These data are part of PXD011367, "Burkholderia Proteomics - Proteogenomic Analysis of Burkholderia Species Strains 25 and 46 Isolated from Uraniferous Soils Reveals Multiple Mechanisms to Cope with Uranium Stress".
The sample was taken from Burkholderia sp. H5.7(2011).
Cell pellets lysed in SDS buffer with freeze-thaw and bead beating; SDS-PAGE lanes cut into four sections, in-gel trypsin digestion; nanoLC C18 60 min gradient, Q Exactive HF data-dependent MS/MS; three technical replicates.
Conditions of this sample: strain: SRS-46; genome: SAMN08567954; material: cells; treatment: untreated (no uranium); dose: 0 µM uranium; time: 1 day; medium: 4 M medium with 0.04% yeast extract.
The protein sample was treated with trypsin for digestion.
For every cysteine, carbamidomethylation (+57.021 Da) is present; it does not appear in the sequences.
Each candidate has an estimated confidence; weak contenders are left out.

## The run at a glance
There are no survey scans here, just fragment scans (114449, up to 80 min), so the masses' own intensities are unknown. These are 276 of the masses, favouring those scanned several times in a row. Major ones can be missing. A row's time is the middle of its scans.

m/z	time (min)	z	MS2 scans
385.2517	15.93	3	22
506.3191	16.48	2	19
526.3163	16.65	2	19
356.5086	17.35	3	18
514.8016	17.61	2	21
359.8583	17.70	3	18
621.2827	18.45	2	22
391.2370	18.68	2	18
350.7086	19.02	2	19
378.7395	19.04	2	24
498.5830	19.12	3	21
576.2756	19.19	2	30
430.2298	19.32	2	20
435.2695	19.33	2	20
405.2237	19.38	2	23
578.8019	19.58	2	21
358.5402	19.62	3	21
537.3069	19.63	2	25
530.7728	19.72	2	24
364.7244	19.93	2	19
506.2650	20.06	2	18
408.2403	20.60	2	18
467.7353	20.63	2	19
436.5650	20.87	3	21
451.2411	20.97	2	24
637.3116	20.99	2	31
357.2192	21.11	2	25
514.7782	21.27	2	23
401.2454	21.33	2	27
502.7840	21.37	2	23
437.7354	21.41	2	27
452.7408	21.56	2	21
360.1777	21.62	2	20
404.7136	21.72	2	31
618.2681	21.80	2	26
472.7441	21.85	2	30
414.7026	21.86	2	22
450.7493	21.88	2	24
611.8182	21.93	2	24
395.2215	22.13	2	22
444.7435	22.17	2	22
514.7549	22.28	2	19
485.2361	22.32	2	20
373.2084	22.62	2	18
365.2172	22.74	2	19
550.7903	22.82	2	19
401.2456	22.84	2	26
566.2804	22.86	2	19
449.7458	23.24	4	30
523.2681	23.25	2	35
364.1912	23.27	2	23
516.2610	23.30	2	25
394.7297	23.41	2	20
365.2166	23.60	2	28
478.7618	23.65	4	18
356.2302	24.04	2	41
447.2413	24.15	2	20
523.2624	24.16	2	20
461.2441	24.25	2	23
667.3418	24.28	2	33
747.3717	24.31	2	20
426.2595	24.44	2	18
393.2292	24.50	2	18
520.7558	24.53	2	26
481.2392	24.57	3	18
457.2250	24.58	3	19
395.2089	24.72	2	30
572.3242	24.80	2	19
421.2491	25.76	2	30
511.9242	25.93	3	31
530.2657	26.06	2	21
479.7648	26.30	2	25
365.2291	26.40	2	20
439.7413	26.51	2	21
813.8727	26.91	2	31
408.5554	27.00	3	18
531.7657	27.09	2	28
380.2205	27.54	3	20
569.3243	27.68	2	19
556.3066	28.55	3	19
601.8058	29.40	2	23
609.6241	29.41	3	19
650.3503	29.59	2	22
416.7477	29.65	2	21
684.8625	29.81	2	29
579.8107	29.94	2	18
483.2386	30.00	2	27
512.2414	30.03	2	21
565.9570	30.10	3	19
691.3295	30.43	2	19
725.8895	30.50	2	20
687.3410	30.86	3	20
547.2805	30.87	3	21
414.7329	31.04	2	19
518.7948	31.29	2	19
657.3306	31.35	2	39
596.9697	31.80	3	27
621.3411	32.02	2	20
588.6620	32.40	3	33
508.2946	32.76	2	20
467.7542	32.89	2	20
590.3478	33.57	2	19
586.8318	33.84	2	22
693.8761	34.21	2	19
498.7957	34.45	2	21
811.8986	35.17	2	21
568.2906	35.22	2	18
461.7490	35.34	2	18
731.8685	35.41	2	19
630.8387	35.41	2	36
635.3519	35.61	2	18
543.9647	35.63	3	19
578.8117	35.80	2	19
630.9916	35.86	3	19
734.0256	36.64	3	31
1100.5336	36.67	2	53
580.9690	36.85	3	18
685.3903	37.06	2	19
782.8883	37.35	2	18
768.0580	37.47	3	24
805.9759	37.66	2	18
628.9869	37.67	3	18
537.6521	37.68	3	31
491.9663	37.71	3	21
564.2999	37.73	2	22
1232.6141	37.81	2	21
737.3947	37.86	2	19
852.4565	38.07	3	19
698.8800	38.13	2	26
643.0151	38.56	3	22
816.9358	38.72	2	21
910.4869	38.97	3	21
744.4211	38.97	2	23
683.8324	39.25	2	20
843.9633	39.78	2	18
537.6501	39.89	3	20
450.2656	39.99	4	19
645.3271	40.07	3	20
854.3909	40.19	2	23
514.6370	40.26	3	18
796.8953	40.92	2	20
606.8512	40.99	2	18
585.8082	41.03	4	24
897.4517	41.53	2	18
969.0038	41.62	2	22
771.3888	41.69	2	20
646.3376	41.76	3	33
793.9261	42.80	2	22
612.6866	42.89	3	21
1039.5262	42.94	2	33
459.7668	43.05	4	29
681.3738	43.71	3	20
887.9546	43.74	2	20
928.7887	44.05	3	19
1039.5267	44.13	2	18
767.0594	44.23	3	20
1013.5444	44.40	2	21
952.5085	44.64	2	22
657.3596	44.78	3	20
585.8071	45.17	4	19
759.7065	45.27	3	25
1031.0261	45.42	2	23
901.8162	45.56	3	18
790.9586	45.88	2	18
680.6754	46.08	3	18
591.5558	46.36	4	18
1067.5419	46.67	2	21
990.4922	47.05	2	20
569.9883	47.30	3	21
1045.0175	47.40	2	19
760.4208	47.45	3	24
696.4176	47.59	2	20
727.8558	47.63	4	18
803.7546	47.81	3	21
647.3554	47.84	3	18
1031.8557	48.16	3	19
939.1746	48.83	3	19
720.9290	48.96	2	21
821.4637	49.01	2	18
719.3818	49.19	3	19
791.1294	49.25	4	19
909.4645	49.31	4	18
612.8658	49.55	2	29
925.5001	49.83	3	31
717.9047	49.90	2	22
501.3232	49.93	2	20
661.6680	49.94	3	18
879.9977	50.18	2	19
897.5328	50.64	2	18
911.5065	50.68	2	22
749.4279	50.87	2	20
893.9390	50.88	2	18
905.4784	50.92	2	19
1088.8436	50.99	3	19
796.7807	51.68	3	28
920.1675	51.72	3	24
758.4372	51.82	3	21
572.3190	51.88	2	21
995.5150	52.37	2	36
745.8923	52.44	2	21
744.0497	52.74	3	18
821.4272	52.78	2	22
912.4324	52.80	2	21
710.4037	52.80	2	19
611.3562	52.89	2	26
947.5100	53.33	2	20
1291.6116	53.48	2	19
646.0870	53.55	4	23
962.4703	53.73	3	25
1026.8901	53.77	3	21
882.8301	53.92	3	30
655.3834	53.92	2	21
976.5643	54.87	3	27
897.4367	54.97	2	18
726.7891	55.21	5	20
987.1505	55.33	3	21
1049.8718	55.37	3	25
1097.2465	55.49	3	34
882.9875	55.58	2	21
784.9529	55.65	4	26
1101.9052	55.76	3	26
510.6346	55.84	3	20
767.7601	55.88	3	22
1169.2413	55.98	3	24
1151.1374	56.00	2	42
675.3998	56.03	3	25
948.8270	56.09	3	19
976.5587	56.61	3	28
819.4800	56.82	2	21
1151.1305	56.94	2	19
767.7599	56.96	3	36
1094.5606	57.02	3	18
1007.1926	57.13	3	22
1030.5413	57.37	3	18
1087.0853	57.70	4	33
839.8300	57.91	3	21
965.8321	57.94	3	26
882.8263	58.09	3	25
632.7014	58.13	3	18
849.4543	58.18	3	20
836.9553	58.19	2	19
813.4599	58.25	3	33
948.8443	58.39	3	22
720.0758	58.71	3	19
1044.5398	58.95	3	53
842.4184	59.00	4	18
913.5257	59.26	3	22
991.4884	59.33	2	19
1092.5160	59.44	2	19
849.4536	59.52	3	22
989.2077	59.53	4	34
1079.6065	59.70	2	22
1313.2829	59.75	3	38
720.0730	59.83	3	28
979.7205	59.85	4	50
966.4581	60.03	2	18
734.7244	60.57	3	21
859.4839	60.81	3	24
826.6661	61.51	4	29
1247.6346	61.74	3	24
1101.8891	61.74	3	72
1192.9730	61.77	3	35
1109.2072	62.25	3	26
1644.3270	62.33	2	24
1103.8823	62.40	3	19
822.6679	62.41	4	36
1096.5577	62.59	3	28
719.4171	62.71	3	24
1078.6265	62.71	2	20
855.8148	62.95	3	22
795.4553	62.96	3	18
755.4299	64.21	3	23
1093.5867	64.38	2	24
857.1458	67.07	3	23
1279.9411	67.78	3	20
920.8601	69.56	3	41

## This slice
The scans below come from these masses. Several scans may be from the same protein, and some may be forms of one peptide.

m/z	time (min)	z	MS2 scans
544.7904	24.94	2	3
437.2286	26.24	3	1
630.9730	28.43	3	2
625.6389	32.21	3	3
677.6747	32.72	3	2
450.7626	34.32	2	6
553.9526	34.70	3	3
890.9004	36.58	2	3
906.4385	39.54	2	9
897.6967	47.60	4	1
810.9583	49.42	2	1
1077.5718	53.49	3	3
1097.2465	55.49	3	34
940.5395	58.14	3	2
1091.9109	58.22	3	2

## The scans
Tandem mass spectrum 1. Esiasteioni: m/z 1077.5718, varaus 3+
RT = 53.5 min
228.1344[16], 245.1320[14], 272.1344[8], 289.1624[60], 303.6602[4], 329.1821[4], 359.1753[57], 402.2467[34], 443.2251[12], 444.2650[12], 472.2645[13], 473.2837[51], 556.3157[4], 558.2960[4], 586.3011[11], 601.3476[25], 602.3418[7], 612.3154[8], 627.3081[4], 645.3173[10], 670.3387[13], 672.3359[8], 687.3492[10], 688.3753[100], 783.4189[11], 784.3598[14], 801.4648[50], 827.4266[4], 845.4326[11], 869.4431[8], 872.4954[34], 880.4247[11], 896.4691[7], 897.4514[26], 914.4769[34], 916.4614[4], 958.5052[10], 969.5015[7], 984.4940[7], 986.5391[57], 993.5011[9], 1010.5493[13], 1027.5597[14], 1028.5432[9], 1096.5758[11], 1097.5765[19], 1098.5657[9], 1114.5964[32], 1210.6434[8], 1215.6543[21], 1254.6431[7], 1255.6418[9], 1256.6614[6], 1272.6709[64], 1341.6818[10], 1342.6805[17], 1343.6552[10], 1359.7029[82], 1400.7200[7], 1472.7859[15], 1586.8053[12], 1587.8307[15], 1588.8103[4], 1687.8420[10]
Fragment assignments:
LN internal 228.1344
b2 245.1320
y2-NH3 272.1344
y2 289.1624
INT internal 329.1821
b3 359.1753
y3 402.2467
NINT internal 443.2251
a4 444.2650
b4 472.2645
y4 473.2837
b5 586.3011
y5 601.3476
b6 687.3492
y6 688.3753
b7-NH3 784.3598
y7 801.4648
y8 872.4954
b8-H2O 896.4691
b8-NH3 897.4514
b8 914.4769
y9-NH3 969.5015
y9 986.5391
y19-H2O²⁺ 993.5011
b9 1027.5597
b10-H2O 1096.5758
b10-NH3 1097.5765
b10 1114.5964
b11-NH3 1210.6434
y11 1215.6543
y12-H2O 1254.6431
y12-NH3 1255.6418
y12 1272.6709
y13-H2O 1341.6818
y13-NH3 1342.6805
y13 1359.7029
y14 1472.7859
Assignment: MLNINTNILSLSTQTNLSGTQNALSQAINR
Confidence in the match: firm, 99%
Protein: Flagellin (WJ96_28075, A0AAW3N405, Burkholderia ubonensis)

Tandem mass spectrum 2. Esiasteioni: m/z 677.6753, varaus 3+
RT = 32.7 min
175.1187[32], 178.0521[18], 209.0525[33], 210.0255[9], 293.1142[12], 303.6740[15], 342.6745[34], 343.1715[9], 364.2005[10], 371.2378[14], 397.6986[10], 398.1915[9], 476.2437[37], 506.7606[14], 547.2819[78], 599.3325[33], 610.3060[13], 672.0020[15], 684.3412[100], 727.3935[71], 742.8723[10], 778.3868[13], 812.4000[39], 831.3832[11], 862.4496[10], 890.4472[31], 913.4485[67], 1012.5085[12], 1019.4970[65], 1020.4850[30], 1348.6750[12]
Fragment assignments:
y1 175.1187
YE internal 293.1142
y6²⁺ 342.6745
b6²⁺ 364.2005
b3 371.2378
y7-H2O²⁺ 397.6986
y7-NH3²⁺ 398.1915
y4 476.2437
y9²⁺ 506.7606
y5 547.2819
b5 599.3325
b10²⁺ 610.3060
prec-NH3³⁺ 672.0020
y6 684.3412
b6 727.3935
b12²⁺ 742.8723
b13²⁺ 778.3868
y7 812.4000
b7 890.4472
y8 913.4485
y9 1012.5085
b8 1019.4970
Assignment: RLTPMQYEVTQHAATER
Confidence in the match: firm, 99%
Protein: Peptide methionine sulfoxide reductase MsrB (msrB, A0AA88Z3N9, Burkholderia cepacia)

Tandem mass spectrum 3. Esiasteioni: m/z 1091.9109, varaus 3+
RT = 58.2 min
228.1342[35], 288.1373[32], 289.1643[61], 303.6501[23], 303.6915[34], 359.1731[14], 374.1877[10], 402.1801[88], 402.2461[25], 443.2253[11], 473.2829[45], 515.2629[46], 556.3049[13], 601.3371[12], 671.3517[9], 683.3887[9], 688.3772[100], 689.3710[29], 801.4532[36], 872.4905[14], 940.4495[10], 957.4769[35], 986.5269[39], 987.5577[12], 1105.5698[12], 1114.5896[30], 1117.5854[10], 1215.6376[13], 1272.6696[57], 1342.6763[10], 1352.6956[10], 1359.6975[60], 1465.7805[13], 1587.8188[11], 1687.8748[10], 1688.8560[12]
Against scan 1, this peptide measures about 43.02 Da heavier. Shared peaks include that scan's y5, y6, y7, y8, y9, y11, y12 and y13. Shifted by that mass: that scan's b8 to 957.4769.
Fragment assignments:
LN internal 228.1342
b2 288.1373
y2 289.1643
a3 374.1877
b3 402.1801
y3 402.2461
NINT internal 443.2253
y4 473.2829
b4 515.2629
y5 601.3371
y6-NH3 671.3517
y6 688.3772
y7 801.4532
y8 872.4905
b8-NH3 940.4495
b8 957.4769
y9 986.5269
y10 1114.5896
y11 1215.6376
y12 1272.6696
y13-NH3 1342.6763
y13 1359.6975
b15 1687.8748
Assignment: [Carbamyl]-MLNINTNILSLSTQTNLSGTQNALSQAINR
Confidence in the match: good, 85%
Next best: none of these (speculative, 15%)
Protein: Flagellin (WJ96_28075, A0AAW3N405, Burkholderia ubonensis)

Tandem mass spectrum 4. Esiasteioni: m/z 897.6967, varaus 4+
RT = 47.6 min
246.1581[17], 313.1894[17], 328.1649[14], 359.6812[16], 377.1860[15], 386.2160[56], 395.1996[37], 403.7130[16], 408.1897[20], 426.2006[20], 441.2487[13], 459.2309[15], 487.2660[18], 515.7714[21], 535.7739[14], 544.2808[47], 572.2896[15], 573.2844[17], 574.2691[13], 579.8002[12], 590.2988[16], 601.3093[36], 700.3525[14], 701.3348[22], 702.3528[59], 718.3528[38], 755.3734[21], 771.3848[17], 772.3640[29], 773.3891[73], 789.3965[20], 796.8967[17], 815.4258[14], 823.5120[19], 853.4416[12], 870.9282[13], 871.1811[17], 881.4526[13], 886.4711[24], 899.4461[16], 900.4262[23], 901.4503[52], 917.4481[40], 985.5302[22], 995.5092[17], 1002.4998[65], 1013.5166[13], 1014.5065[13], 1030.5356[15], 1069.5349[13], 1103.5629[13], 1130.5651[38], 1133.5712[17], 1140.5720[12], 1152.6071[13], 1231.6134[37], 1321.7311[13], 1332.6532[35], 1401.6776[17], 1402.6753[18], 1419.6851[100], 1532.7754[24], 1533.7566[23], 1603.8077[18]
Fragment assignments:
y2 246.1581
AQL internal 313.1894
QAQ internal 328.1649
TFQ internal 377.1860
y4-H2O 386.2160
b4-NH3 426.2006
QAQL internal 441.2487
y5-CH4SO 487.2660
b5-H2O 572.2896
b5 590.2988
y6-CH4SO 601.3093
b6-H2O 700.3525
b6-NH3 701.3348
y7-CH4SO 702.3528
b6 718.3528
b7-H2O 771.3848
b7-NH3 772.3640
b7 789.3965
b8-H2O 899.4461
b8-NH3 900.4262
y9-CH4SO 901.4503
b8 917.4481
y10-CH4SO 1002.4998
b9-NH3 1013.5166
b9 1030.5356
b10-H2O 1069.5349
y11-CH4SO 1130.5651
b11-H2O 1140.5720
y12-CH4SO 1231.6134
y13-CH4SO 1332.6532
y14-CH4SO 1419.6851
y15-CH4SO 1532.7754
y16-CH4SO 1603.8077
Assignment: QVNTFQAQLGAAQNTFQAAISTTQTQATNM[Oxidation]SAAR with an M+2 precursor
Confidence in the match: tentative, 50%
Next best: none of these (tentative, 50%)
Protein: Flagellin (WJ96_28075, A0AAW3N405, Burkholderia ubonensis), if the peptide is right

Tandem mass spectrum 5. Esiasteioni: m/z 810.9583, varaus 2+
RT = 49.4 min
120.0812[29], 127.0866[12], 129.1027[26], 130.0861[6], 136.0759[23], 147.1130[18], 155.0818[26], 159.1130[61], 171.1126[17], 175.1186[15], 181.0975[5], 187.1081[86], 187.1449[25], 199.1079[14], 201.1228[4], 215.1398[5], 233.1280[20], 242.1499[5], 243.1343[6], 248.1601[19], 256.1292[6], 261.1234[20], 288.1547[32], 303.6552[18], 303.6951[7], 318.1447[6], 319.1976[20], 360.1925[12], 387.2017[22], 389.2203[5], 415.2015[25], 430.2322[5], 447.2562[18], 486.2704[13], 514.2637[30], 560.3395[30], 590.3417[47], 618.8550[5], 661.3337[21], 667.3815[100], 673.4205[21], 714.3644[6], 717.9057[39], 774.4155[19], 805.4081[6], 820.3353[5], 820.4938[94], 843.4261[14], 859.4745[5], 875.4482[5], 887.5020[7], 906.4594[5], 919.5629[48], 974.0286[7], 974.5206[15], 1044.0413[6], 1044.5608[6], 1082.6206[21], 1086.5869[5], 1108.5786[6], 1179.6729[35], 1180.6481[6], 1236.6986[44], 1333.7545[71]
Fragment assignments:
imm. F 120.0812
PG-CO internal 127.0866
y1-H2O 129.1027
y1-NH3 130.0861
imm. Y 136.0759
y1 147.1130
PG internal 155.0818
a2 159.1130
TP-CO internal 171.1126
TP-H2O internal 181.0975
b2 187.1081
TP internal 199.1079
VT internal 201.1228
PY-CO internal 233.1280
LQ internal 242.1499
y2 248.1601
TPG internal 256.1292
PY internal 261.1234
b3 288.1547
GPY internal 318.1447
y3 319.1976
PYV internal 360.1925
y4-NH3 430.2322
y4 447.2562
PGPYV internal 514.2637
y5 560.3395
y10²⁺ 590.3417
y11²⁺ 618.8550
PGPYVF internal 661.3337
y12²⁺ 667.3815
y6 673.4205
y13²⁺ 717.9057
y7 820.4938
y8 919.5629
y9 1082.6206
y10 1179.6729
y11 1236.6986
y12 1333.7545
Assignment: SVTPGPYVFILQATK
Confidence in the match: firm, 99%
Protein: Threonylcarbamoyl-AMP synthase (C5615_29375, A0A2S8IEQ5, Burkholderia cepacia)

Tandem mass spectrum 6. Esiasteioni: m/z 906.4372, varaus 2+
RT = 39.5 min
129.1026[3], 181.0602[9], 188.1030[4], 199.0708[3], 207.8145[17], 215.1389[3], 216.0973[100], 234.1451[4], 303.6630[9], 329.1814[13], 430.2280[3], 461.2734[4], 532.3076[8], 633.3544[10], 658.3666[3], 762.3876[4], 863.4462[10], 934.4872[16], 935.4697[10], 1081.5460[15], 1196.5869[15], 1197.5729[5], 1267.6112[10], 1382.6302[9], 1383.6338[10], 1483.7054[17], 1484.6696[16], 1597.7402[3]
Fragment assignments:
y1-H2O 129.1026
a2 188.1030
b2-NH3 199.0708
IT internal 215.1389
b2 216.0973
y2 234.1451
b3 329.1814
b4 430.2280
y4 461.2734
y5 532.3076
y6 633.3544
y7 762.3876
y8 863.4462
y9 934.4872
y10 1081.5460
y11 1196.5869
y12 1267.6112
y13 1382.6302
y13 isotope 1383.6338
y14 1483.7054
Assignment: SQITDADFATETANLSK
Confidence in the match: firm, 99%
Protein: Flagellin (WJ96_28075, A0AAW3N405, Burkholderia ubonensis)

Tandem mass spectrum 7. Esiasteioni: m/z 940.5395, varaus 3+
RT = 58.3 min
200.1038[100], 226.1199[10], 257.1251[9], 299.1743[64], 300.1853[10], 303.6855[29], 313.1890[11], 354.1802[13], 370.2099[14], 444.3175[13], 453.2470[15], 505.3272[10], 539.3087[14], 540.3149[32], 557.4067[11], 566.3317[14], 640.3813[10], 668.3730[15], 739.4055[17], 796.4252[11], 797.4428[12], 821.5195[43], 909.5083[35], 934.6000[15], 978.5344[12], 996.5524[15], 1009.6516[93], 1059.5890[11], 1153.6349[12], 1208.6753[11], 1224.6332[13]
Fragment assignments:
b2 200.1038
PQ internal 226.1199
QQ internal 257.1251
b3 299.1743
LAQ internal 313.1890
PQQ internal 354.1802
LQQ internal 370.2099
y4 444.3175
PQQV internal 453.2470
y9²⁺ 505.3272
b5 540.3149
y5 557.4067
PQQVL internal 566.3317
a6 640.3813
b6 668.3730
b7 739.4055
b8 796.4252
y15-H2O²⁺ 797.4428
b9 909.5083
b10-H2O 978.5344
b10 996.5524
y9 1009.6516
Assignment: AQVLQQAGISVLAQANSMPQQVLK[Methyl]LLG
Confidence in the match: speculative, 35%
Next best: none of these (fair, 65%)
Protein: Flagellin (WJ96_28075, A0AAW3N405, Burkholderia ubonensis), if the peptide is right

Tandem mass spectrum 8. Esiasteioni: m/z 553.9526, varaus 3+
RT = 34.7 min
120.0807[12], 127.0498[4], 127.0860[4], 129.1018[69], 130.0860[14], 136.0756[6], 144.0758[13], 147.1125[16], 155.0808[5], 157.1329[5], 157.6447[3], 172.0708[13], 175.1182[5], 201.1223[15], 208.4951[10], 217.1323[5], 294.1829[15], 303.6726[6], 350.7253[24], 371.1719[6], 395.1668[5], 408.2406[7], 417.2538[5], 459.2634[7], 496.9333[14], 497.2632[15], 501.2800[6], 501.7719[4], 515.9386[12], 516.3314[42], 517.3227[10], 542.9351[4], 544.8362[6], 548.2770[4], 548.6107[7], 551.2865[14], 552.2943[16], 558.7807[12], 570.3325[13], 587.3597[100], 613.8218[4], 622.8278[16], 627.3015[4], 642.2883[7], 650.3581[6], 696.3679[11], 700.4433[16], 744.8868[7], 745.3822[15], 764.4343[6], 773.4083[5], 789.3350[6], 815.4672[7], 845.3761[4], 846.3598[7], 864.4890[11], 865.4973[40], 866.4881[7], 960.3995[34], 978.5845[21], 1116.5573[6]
Fragment assignments:
imm. F 120.0807
GP-CO internal 127.0860
y1-H2O 129.1018
y1-NH3 130.0860
a2 144.0758
y1 147.1125
GP internal 155.0808
b2 172.0708
y5²⁺ 294.1829
y6²⁺ 350.7253
y7²⁺ 408.2406
y13³⁺ 496.9333
y13³⁺ isotope 497.2632
y9²⁺ 501.2800
y14³⁺ 515.9386
y4 516.3314
prec-NH3³⁺ 548.2770
prec-NH3³⁺ isotope 548.6107
y10²⁺ 558.7807
y5-NH3 570.3325
y5 587.3597
y11-H2O²⁺ 613.8218
y11²⁺ 622.8278
b6-NH3 642.2883
y12²⁺ 696.3679
y6 700.4433
y13²⁺ 744.8868
y14²⁺ 773.4083
y7 815.4672
b8 845.3761
b9 960.3995
y10 1116.5573
Assignment: NGPFKDADDLANRVK
Confidence in the match: firm, 99%
Protein: Competence protein ComE (WT26_12870, A0A1B4PS99, Burkholderia cepacia)

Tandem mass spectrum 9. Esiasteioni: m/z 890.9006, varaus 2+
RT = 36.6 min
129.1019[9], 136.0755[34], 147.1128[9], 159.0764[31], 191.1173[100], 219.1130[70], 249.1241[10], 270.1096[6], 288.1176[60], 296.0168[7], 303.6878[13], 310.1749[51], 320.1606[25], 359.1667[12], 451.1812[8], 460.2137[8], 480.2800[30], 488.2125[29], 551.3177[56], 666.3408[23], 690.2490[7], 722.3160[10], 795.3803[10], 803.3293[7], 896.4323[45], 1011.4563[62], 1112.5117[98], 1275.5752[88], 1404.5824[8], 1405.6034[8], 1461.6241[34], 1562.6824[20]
Fragment assignments:
y1-H2O 129.1019
imm. Y 136.0755
y1 147.1128
TG internal 159.0764
a2 191.1173
b2 219.1130
FT internal 249.1241
TGE-H2O internal 270.1096
TGE internal 288.1176
y2 310.1749
b3 320.1606
b4-H2O 359.1667
TGEY internal 451.1812
y4 480.2800
b5-H2O 488.2125
y5 551.3177
y6 666.3408
y13-H2O²⁺ 722.3160
y7 795.3803
y8 896.4323
y9 1011.4563
y10 1112.5117
y11 1275.5752
y13 1461.6241
y14 1562.6824
Assignment: AFTGEYTDTEDAGIYK
Confidence in the match: firm, 99%
Protein: Peptide methionine sulfoxide reductase MsrB (msrB, A0AA88Z3N9, Burkholderia cepacia)

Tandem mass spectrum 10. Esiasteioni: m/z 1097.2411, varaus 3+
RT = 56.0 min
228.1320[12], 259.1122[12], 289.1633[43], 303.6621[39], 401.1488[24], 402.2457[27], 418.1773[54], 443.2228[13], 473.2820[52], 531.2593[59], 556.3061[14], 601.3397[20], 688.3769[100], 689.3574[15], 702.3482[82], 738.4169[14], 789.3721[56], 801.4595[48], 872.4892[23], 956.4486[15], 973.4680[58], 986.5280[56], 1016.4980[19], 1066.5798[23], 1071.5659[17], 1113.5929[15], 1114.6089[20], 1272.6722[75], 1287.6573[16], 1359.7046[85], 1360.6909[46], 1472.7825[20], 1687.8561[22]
Compared with scan 3, the neutral mass is about 15.99 Da heavier. Shared peaks include scan 3's y5, y6, y7, y8, y9, y10, y12 and y13. Shifted by that mass: that scan's b3 to 418.1773, b4 to 531.2593, b8 to 973.4680.
Fragment assignments:
LN internal 228.1320
y2 289.1633
b3-NH3 401.1488
y3 402.2457
b3 418.1773
NINT internal 443.2228
y4 473.2820
b4 531.2593
y5 601.3397
y6 688.3769
y7 801.4595
y8 872.4892
b8-NH3 956.4486
b8 973.4680
y9 986.5280
y10 1114.6089
y12 1272.6722
y13 1359.7046
y14 1472.7825
y16 1687.8561
Assignment: [Carbamyl]-M[Oxidation]LNINTNILSLSTQTNLSGTQNALSQAINR
Confidence in the match: fair, 75%
Next best: none of these (speculative, 25%)
Protein: Flagellin (WJ96_28075, A0AAW3N405, Burkholderia ubonensis), if the peptide is right

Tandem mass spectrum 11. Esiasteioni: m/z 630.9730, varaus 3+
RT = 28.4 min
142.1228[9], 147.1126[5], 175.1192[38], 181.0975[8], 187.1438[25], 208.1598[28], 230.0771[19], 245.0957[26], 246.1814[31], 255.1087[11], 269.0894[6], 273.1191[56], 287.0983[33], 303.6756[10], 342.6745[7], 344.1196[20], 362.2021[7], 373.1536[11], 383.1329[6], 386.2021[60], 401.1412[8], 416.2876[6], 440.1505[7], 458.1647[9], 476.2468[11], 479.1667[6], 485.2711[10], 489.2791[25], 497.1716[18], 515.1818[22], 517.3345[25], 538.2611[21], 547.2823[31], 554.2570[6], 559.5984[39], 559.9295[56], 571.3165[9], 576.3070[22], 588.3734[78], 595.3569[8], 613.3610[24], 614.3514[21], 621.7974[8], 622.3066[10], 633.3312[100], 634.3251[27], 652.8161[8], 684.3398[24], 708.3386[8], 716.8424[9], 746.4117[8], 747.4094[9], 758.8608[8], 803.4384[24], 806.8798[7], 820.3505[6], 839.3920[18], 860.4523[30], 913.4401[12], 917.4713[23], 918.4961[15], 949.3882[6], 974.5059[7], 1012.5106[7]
Against scan 2, this peptide measures about 140.11 Da lighter. The peaks in common include that scan's y1, y4, y5, y6, y6²⁺, y8 and y9. Moved by the same mass, divided by the ion's charge: scan 2's b13²⁺ to 708.3386 (b12²⁺ here).
Fragment assignments:
y1 175.1192
a2 187.1438
y6²⁺ 342.6745
y4 476.2468
y5 547.2823
y11²⁺ 652.8161
y6 684.3398
b12²⁺ 708.3386
y12²⁺ 716.8424
y8 913.4401
y9 1012.5106
Assignment: LTPM[Oxidation]QYEVTQHAATER
Confidence in the match: good, 90%
Protein: Peptide methionine sulfoxide reductase MsrB (msrB, A0AA88Z3N9, Burkholderia cepacia)

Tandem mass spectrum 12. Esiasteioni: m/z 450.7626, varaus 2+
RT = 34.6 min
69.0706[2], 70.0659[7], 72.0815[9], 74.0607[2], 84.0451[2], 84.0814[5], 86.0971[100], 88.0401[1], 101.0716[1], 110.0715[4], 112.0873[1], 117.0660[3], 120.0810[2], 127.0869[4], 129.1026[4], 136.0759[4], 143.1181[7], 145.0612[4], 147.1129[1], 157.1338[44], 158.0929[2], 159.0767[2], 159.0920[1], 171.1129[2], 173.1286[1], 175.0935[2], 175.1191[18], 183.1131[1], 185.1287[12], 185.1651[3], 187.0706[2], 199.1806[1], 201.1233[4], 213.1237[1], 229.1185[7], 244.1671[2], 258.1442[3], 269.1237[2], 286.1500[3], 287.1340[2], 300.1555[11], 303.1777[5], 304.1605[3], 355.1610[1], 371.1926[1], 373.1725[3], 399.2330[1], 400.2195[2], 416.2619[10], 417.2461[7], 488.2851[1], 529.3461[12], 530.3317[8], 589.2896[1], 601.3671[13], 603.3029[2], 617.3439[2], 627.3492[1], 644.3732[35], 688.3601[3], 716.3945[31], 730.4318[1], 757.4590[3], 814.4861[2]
Fragment assignments:
imm. E-H2O 84.0451
imm. L/I 86.0971
imm. D 88.0401
imm. R-NH3 112.0873
a2 157.1338
y1-NH3 158.0929
DA-CO internal 159.0767
y1 175.1191
b2 185.1287
DA internal 187.0706
LD-CO internal 201.1233
LD internal 229.1185
y2-H2O 286.1500
y2-NH3 287.1340
b3 300.1555
y2 304.1605
b4 371.1926
y3-H2O 399.2330
y3-NH3 400.2195
y3 417.2461
y4 530.3317
y5 601.3671
y6 716.3945
Assignment: ALDALIER
Confidence in the match: firm, 99%
Protein: Dihydrodipicolinate synthase family protein (DPR02_02190, A0AAQ0FI65, Burkholderia cepacia)
Likely also present: SGIDLLQR/2 at m/z 451.26, with b2 145.0612, b3 258.1442, y2 303.1777, b4 373.1725, y3 416.2619, y4 529.3461, y5 644.3732, y6 757.4590

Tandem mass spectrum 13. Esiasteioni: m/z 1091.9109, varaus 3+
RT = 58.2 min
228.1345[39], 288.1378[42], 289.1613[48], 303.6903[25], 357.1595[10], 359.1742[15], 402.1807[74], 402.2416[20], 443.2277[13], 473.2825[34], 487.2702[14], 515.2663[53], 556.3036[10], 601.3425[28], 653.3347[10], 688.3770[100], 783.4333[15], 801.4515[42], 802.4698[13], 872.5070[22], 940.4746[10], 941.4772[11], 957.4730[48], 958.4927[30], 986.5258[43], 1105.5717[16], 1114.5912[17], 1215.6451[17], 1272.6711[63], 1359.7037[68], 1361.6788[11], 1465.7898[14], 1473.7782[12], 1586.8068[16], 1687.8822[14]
The same precursor as scan 3 and at about the same time. Shared peaks include scan 3's y6, y7, y8, y9, y10, y11, y12 and y13.
Fragment assignments:
LN internal 228.1345
b2 288.1378
y2 289.1613
b3 402.1807
y3 402.2416
NINT internal 443.2277
y4 473.2825
a4 487.2702
b4 515.2663
y5 601.3425
y6 688.3770
y7-H2O 783.4333
y7 801.4515
y8 872.5070
b8 957.4730
y9 986.5258
y10 1114.5912
y11 1215.6451
y12 1272.6711
y13 1359.7037
b14 1586.8068
b15 1687.8822
Assignment: [Carbamyl]-MLNINTNILSLSTQTNLSGTQNALSQAINR
Confidence in the match: good, 85%
Next best: none of these (speculative, 15%)
Protein: Flagellin (WJ96_28075, A0AAW3N405, Burkholderia ubonensis)

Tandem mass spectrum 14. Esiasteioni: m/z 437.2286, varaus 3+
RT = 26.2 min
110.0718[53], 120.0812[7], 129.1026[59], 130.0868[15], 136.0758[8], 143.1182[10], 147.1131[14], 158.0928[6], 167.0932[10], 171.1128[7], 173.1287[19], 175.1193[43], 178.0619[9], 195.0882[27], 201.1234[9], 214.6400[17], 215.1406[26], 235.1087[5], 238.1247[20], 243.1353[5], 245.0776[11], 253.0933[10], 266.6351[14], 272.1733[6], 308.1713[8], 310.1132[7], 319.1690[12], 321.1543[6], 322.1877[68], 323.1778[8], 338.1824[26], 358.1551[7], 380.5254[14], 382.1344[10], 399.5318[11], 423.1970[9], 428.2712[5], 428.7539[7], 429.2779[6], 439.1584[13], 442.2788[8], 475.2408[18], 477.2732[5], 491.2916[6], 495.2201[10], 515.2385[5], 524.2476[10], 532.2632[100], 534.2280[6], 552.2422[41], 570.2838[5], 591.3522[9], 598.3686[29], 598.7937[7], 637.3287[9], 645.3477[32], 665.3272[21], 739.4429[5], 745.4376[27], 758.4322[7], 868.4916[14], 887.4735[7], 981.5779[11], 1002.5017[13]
Fragment assignments:
imm. H 110.0718
imm. Y 136.0758
a2 143.1182
y1-NH3 158.0928
b2 171.1128
y1 175.1193
y3²⁺ 238.1247
b3 308.1713
GHD internal 310.1132
y2-NH3 321.1543
y5²⁺ 323.1778
y2 338.1824
y9³⁺ 380.5254
HDE internal 382.1344
y10³⁺ 399.5318
b4 423.1970
GHDE internal 439.1584
y3 475.2408
HDEI internal 495.2201
a5 524.2476
b5-H2O 534.2280
b5 552.2422
y9²⁺ 570.2838
y10²⁺ 598.7937
a6 637.3287
y5 645.3477
b6 665.3272
y6 758.4322
y7 887.4735
y8 1002.5017
Assignment: LGHDEIVAHYR
Confidence in the match: firm, 99%
Protein: Dihydrodipicolinate synthase family protein (DPR02_02190, A0AAQ0FI65, Burkholderia cepacia)

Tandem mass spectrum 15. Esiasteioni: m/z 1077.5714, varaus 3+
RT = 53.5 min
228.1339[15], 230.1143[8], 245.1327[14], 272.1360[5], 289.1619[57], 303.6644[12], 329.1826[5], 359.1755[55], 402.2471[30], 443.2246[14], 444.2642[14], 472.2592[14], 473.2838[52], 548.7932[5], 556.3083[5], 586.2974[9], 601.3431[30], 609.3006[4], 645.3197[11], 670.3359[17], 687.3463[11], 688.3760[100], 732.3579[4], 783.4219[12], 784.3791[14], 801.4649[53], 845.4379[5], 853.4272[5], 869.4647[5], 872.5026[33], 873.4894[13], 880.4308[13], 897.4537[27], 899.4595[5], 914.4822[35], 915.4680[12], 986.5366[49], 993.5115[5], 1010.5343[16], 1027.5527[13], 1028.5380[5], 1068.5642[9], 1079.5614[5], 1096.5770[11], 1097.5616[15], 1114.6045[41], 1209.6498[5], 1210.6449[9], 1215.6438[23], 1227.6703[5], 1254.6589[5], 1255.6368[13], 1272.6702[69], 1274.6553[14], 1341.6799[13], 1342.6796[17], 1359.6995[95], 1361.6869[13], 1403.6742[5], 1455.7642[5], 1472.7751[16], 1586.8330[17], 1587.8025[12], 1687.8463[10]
The same precursor as scan 1 and at about the same time. Shared peaks include scan 1's y6, y7, y8, y9, y11, y12, y13 and y14.
Fragment assignments:
LN internal 228.1339
TQ internal 230.1143
b2 245.1327
y2-NH3 272.1360
y2 289.1619
INT internal 329.1826
b3 359.1755
y3 402.2471
NINT internal 443.2246
a4 444.2642
b4 472.2592
y4 473.2838
y10-H2O²⁺ 548.7932
b5 586.2974
y5 601.3431
b6-NH3 670.3359
b6 687.3463
y6 688.3760
b7-NH3 784.3791
y7 801.4649
y8 872.5026
b8-NH3 897.4537
y17-H2O²⁺ 899.4595
b8 914.4822
y9 986.5366
y19-H2O²⁺ 993.5115
b9-NH3 1010.5343
b9 1027.5527
b10-H2O 1096.5770
b10-NH3 1097.5616
b10 1114.6045
b11-H2O 1209.6498
b11-NH3 1210.6449
y11 1215.6438
b11 1227.6703
y12-H2O 1254.6589
y12-NH3 1255.6368
y12 1272.6702
y13-H2O 1341.6799
y13-NH3 1342.6796
y13 1359.6995
y14-NH3 1455.7642
y14 1472.7751
y15 1586.8330
Assignment: MLNINTNILSLSTQTNLSGTQNALSQAINR
Confidence in the match: firm, 99%
Protein: Flagellin (WJ96_28075, A0AAW3N405, Burkholderia ubonensis)

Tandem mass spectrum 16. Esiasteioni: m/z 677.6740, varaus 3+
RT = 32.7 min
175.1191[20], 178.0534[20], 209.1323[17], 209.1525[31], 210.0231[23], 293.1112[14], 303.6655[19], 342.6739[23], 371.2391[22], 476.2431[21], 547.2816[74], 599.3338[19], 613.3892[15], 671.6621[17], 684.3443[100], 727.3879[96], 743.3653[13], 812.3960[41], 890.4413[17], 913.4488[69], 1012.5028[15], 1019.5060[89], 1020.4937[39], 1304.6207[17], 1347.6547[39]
Same precursor as scan 2 and at about the same time. Recurring here: that scan's y1, y4, y5, y6, y6²⁺, y7, y8 and y9.
Fragment assignments:
y1 175.1191
YE internal 293.1112
y6²⁺ 342.6739
b3 371.2391
y4 476.2431
y5 547.2816
b5 599.3338
prec-H2O³⁺ 671.6621
y6 684.3443
b6 727.3879
y7 812.3960
b7 890.4413
y8 913.4488
y9 1012.5028
b8 1019.5060
y11 1304.6207
b11 1347.6547
Assignment: RLTPMQYEVTQHAATER
Confidence in the match: firm, 99%
Protein: Peptide methionine sulfoxide reductase MsrB (msrB, A0AA88Z3N9, Burkholderia cepacia)

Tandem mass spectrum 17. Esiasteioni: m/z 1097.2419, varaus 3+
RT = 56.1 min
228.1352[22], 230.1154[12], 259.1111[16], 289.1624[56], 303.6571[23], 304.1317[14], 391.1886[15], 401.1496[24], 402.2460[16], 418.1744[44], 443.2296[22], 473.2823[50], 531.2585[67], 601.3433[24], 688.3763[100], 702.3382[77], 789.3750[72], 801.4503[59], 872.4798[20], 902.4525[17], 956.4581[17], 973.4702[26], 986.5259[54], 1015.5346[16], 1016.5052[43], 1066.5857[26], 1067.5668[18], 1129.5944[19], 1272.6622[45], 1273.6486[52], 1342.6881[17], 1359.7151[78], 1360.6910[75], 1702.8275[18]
Fragment assignments:
LN internal 228.1352
TQ internal 230.1154
y2 289.1624
b2 304.1317
b3-NH3 401.1496
y3 402.2460
b3 418.1744
y4 473.2823
b4 531.2585
y5 601.3433
y6 688.3763
y7 801.4503
y8 872.4798
b8-NH3 956.4581
b8 973.4702
y9 986.5259
y12 1272.6622
y13-NH3 1342.6881
y13 1359.7151
Assignment: [Carbamyl]-M[Oxidation]LNINTNILSLSTQTNLSGTQNALSQAINR
Confidence in the match: tentative, 40%
Next best: none of these (tentative, 60%)
Protein: Flagellin (WJ96_28075, A0AAW3N405, Burkholderia ubonensis), if the peptide is right

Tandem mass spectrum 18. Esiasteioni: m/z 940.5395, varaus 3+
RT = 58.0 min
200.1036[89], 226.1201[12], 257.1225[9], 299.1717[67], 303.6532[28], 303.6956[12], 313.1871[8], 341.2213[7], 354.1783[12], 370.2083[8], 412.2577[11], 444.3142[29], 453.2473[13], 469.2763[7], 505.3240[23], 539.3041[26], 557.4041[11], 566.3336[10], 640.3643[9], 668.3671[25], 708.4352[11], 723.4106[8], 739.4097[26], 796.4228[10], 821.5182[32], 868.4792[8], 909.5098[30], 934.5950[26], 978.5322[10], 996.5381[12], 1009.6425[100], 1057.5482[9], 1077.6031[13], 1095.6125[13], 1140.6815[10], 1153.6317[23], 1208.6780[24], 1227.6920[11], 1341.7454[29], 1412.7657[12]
Fragment assignments:
b2 200.1036
QQ internal 257.1225
b3 299.1717
LAQ internal 313.1871
PQQ internal 354.1783
LQQ internal 370.2083
b4 412.2577
y4 444.3142
QVLQ internal 469.2763
y9²⁺ 505.3240
y5 557.4041
b6 668.3671
PQQVLK[Methyl] internal 708.4352
b7 739.4097
b8 796.4228
b9 909.5098
b10-H2O 978.5322
b10 996.5381
y9 1009.6425
b11-H2O 1077.6031
b11 1095.6125
y10 1140.6815
b12 1208.6780
y11 1227.6920
y12 1341.7454
y13 1412.7657
Assignment: AQVLQQAGISVLAQANSMPQQVLK[Methyl]LLG
Confidence in the match: good, 85%
Next best: none of these (speculative, 15%)
Protein: Flagellin (WJ96_28075, A0AAW3N405, Burkholderia ubonensis)

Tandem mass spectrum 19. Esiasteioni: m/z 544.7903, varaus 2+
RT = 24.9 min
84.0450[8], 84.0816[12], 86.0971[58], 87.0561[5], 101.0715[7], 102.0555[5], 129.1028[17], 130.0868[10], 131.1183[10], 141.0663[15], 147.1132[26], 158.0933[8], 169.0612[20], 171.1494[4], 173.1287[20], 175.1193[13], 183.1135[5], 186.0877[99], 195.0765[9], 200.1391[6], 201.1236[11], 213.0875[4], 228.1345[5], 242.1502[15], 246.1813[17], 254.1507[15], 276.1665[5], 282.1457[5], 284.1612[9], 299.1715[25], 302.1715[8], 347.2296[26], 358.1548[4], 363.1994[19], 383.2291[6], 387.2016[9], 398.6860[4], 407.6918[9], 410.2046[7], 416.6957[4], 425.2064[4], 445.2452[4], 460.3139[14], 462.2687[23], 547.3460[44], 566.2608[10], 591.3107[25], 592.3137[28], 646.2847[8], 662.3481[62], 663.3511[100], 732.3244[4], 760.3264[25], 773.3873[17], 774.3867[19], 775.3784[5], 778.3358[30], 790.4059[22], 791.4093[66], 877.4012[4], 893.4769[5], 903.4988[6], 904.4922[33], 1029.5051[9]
Fragment assignments:
imm. E-H2O 84.0450
imm. L/I 86.0971
imm. N 87.0561
imm. Q 101.0715
imm. E 102.0555
a2 158.0933
b2-NH3 169.0612
y1 175.1193
b2 186.0877
y2 276.1665
b3-NH3 282.1457
b3 299.1715
y3 363.1994
b4-NH3 410.2046
y4-NH3 445.2452
y4 462.2687
y5 591.3107
y6 662.3481
y7-NH3 773.3873
y7 790.4059
y8 903.4988
Assignment: ANLQAEVSTR
Confidence in the match: firm, 99%
Protein: a variant or close relative of Flagellin (WJ96_28075, A0AAW3N405, Burkholderia ubonensis)

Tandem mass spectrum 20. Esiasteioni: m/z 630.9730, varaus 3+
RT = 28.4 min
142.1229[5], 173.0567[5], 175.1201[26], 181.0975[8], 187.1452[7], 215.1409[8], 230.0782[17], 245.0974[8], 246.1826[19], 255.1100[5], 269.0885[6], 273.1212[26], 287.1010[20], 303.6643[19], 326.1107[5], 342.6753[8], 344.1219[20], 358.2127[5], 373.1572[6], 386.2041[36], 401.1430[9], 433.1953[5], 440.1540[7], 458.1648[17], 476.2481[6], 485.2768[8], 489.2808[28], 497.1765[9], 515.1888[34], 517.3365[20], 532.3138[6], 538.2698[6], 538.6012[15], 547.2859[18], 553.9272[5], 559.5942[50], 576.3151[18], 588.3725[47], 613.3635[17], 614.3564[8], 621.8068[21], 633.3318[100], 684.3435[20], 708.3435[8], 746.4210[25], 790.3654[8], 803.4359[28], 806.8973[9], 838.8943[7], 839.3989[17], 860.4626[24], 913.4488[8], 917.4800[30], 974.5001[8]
Same precursor as scan 11 and at about the same time. Shared peaks include that scan's b12²⁺, y1, y4, y5, y6, y6²⁺ and y8.
Fragment assignments:
y1 175.1201
a2 187.1452
b2 215.1409
y6²⁺ 342.6753
y4 476.2481
y5 547.2859
y14³⁺ 559.5942
y6 684.3435
b12²⁺ 708.3435
y13²⁺ 790.3654
y14-CH4SO²⁺ 806.8973
y14²⁺ 838.8943
y8 913.4488
Assignment: LTPM[Oxidation]QYEVTQHAATER
Confidence in the match: good, 90%
Protein: Peptide methionine sulfoxide reductase MsrB (msrB, A0AA88Z3N9, Burkholderia cepacia)

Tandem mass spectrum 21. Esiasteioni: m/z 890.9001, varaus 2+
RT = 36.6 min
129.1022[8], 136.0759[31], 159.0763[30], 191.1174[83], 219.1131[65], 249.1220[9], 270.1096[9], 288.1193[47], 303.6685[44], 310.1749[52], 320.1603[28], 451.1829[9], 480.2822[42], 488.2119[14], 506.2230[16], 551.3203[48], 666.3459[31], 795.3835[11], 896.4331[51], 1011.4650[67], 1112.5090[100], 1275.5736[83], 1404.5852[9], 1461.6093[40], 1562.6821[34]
The same precursor as scan 9 and at about the same time. Recurring here: that scan's y5, y6, y7, y8, y9, y10, y11 and y14.
Fragment assignments:
y1-H2O 129.1022
imm. Y 136.0759
TG internal 159.0763
a2 191.1174
b2 219.1131
FT internal 249.1220
TGE-H2O internal 270.1096
TGE internal 288.1193
y2 310.1749
b3 320.1603
TGEY internal 451.1829
y4 480.2822
b5-H2O 488.2119
b5 506.2230
y5 551.3203
y6 666.3459
y7 795.3835
y8 896.4331
y9 1011.4650
y10 1112.5090
y11 1275.5736
y14 1562.6821
Assignment: AFTGEYTDTEDAGIYK
Confidence in the match: firm, 99%
Protein: Peptide methionine sulfoxide reductase MsrB (msrB, A0AA88Z3N9, Burkholderia cepacia)

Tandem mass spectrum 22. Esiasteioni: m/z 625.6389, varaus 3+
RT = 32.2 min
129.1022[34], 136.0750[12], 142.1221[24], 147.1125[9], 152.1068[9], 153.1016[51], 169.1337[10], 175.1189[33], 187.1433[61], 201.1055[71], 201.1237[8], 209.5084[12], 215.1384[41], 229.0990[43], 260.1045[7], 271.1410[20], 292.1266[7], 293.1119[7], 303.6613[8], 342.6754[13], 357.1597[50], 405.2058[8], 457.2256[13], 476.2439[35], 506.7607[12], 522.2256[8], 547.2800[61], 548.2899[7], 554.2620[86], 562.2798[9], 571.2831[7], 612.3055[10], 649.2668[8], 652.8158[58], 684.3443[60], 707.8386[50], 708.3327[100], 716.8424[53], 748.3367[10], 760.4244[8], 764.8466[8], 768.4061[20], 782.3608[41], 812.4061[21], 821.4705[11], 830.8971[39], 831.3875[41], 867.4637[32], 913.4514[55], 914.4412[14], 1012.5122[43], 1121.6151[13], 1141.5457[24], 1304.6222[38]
Compared with scan 11, the neutral mass is about 16.00 Da lighter. Shared peaks include scan 11's y4, y5, y6, y6²⁺, y8, y9, y11²⁺ and y12²⁺.
Fragment assignments:
imm. Y 136.0750
y1 175.1189
a2 187.1433
PM-CO internal 201.1055
VT internal 201.1237
b2 215.1384
PM internal 229.0990
MQ internal 260.1045
QY internal 292.1266
YE internal 293.1119
y6²⁺ 342.6754
PMQ internal 357.1597
y3 405.2058
y8²⁺ 457.2256
y4 476.2439
y9²⁺ 506.7607
y5 547.2800
b5-NH3 554.2620
y10-H2O²⁺ 562.2798
b5 571.2831
PMQYE internal 649.2668
y11²⁺ 652.8158
y6 684.3443
y12-H2O²⁺ 707.8386
y12-NH3²⁺ 708.3327
y12²⁺ 716.8424
PMQYEV internal 748.3367
y13²⁺ 782.3608
y7 812.4061
y14²⁺ 830.8971
y8 913.4514
y9 1012.5122
y10 1141.5457
y11 1304.6222
Assignment: LTPMQYEVTQHAATER
Confidence in the match: firm, 99%
Protein: Peptide methionine sulfoxide reductase MsrB (msrB, A0AA88Z3N9, Burkholderia cepacia)

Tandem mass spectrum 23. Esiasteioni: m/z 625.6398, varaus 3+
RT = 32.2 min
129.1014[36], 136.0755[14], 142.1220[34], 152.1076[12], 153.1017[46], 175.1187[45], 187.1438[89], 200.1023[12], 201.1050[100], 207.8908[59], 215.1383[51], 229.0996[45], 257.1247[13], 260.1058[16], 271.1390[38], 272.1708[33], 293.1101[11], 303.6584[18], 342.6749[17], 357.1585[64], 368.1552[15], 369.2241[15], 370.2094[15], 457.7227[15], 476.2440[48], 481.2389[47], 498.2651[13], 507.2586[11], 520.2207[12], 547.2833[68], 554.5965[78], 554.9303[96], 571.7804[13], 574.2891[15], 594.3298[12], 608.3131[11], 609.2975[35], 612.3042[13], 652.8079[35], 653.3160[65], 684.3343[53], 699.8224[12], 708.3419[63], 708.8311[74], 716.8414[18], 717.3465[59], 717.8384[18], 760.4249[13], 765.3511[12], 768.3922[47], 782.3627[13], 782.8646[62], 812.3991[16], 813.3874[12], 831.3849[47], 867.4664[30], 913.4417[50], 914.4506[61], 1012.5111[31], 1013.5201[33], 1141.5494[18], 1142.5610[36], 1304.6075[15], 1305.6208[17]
The same precursor as scan 22 and at about the same time. Recurring here: that scan's y7, y8, y9, y10, y11, y11²⁺, y12²⁺ and y13²⁺.
Fragment assignments:
imm. Y 136.0755
y1 175.1187
a2 187.1438
b2 215.1383
y6²⁺ 342.6749
PMQ internal 357.1585
y4 476.2440
PMQY internal 520.2207
y5 547.2833
y11²⁺ 652.8079
y6 684.3343
y12-NH3²⁺ 708.3419
y12²⁺ 716.8414
y13²⁺ 782.3627
y7 812.3991
y8 913.4417
y9 1012.5111
y9 isotope 1013.5201
y10 1141.5494
y11 1304.6075
y11 isotope 1305.6208
Assignment: LTPMQYEVTQHAATER
Confidence in the match: firm, 99%
Protein: Peptide methionine sulfoxide reductase MsrB (msrB, A0AA88Z3N9, Burkholderia cepacia)

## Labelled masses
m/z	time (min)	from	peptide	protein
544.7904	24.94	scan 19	ANLQAEVSTR	a variant or close relative of Flagellin (A0AAW3N405)
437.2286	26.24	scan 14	LGHDEIVAHYR	Dihydrodipicolinate synthase family protein (A0AAQ0FI65)
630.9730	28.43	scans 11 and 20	LTPM[Oxidation]QYEVTQHAATER	msrB
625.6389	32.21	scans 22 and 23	LTPMQYEVTQHAATER	msrB
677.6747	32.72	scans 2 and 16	RLTPMQYEVTQHAATER	msrB
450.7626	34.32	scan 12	ALDALIER	Dihydrodipicolinate synthase family protein (A0AAQ0FI65)
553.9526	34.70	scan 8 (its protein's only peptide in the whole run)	NGPFKDADDLANRVK	Competence protein ComE (A0A1B4PS99) (rests on one peptide)
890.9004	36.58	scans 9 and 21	AFTGEYTDTEDAGIYK	msrB
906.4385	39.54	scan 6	SQITDADFATETANLSK	Flagellin (A0AAW3N405)
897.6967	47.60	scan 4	QVNTFQAQLGAAQNTFQAAISTTQTQATNM[Oxidation]SAAR with an M+2 precursor (uncertain)	Flagellin (A0AAW3N405), if the peptide is right
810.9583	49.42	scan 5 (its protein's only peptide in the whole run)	SVTPGPYVFILQATK	Threonylcarbamoyl-AMP synthase (A0A2S8IEQ5) (rests on one peptide)
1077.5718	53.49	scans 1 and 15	MLNINTNILSLSTQTNLSGTQNALSQAINR	Flagellin (A0AAW3N405)
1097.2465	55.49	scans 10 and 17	[Carbamyl]-M[Oxidation]LNINTNILSLSTQTNLSGTQNALSQAINR (uncertain)	Flagellin (A0AAW3N405), if the peptide is right
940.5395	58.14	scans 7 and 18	AQVLQQAGISVLAQANSMPQQVLK[Methyl]LLG	Flagellin (A0AAW3N405)
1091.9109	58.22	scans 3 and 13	[Carbamyl]-MLNINTNILSLSTQTNLSGTQNALSQAINR	Flagellin (A0AAW3N405)

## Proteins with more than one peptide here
- Scans 1, 3, 6, 13, 15, 18 and 19: 4 peptides of Flagellin (WJ96_28075, A0AAW3N405, Burkholderia ubonensis) or of its close relatives. Scans 4, 7, 10 and 17 may belong here too.
- Scans 2, 9, 11, 16, 20, 21, 22 and 23: 3 peptides of Peptide methionine sulfoxide reductase MsrB (msrB, A0AA88Z3N9, Burkholderia cepacia). These scans cover residues 22-54 of its 143 residues.
- Scans 12 and 14: 2 peptides of Dihydrodipicolinate synthase family protein (DPR02_02190, A0AAQ0FI65, Burkholderia cepacia). These scans cover residues 26-33 and 113-123 of its 298 residues.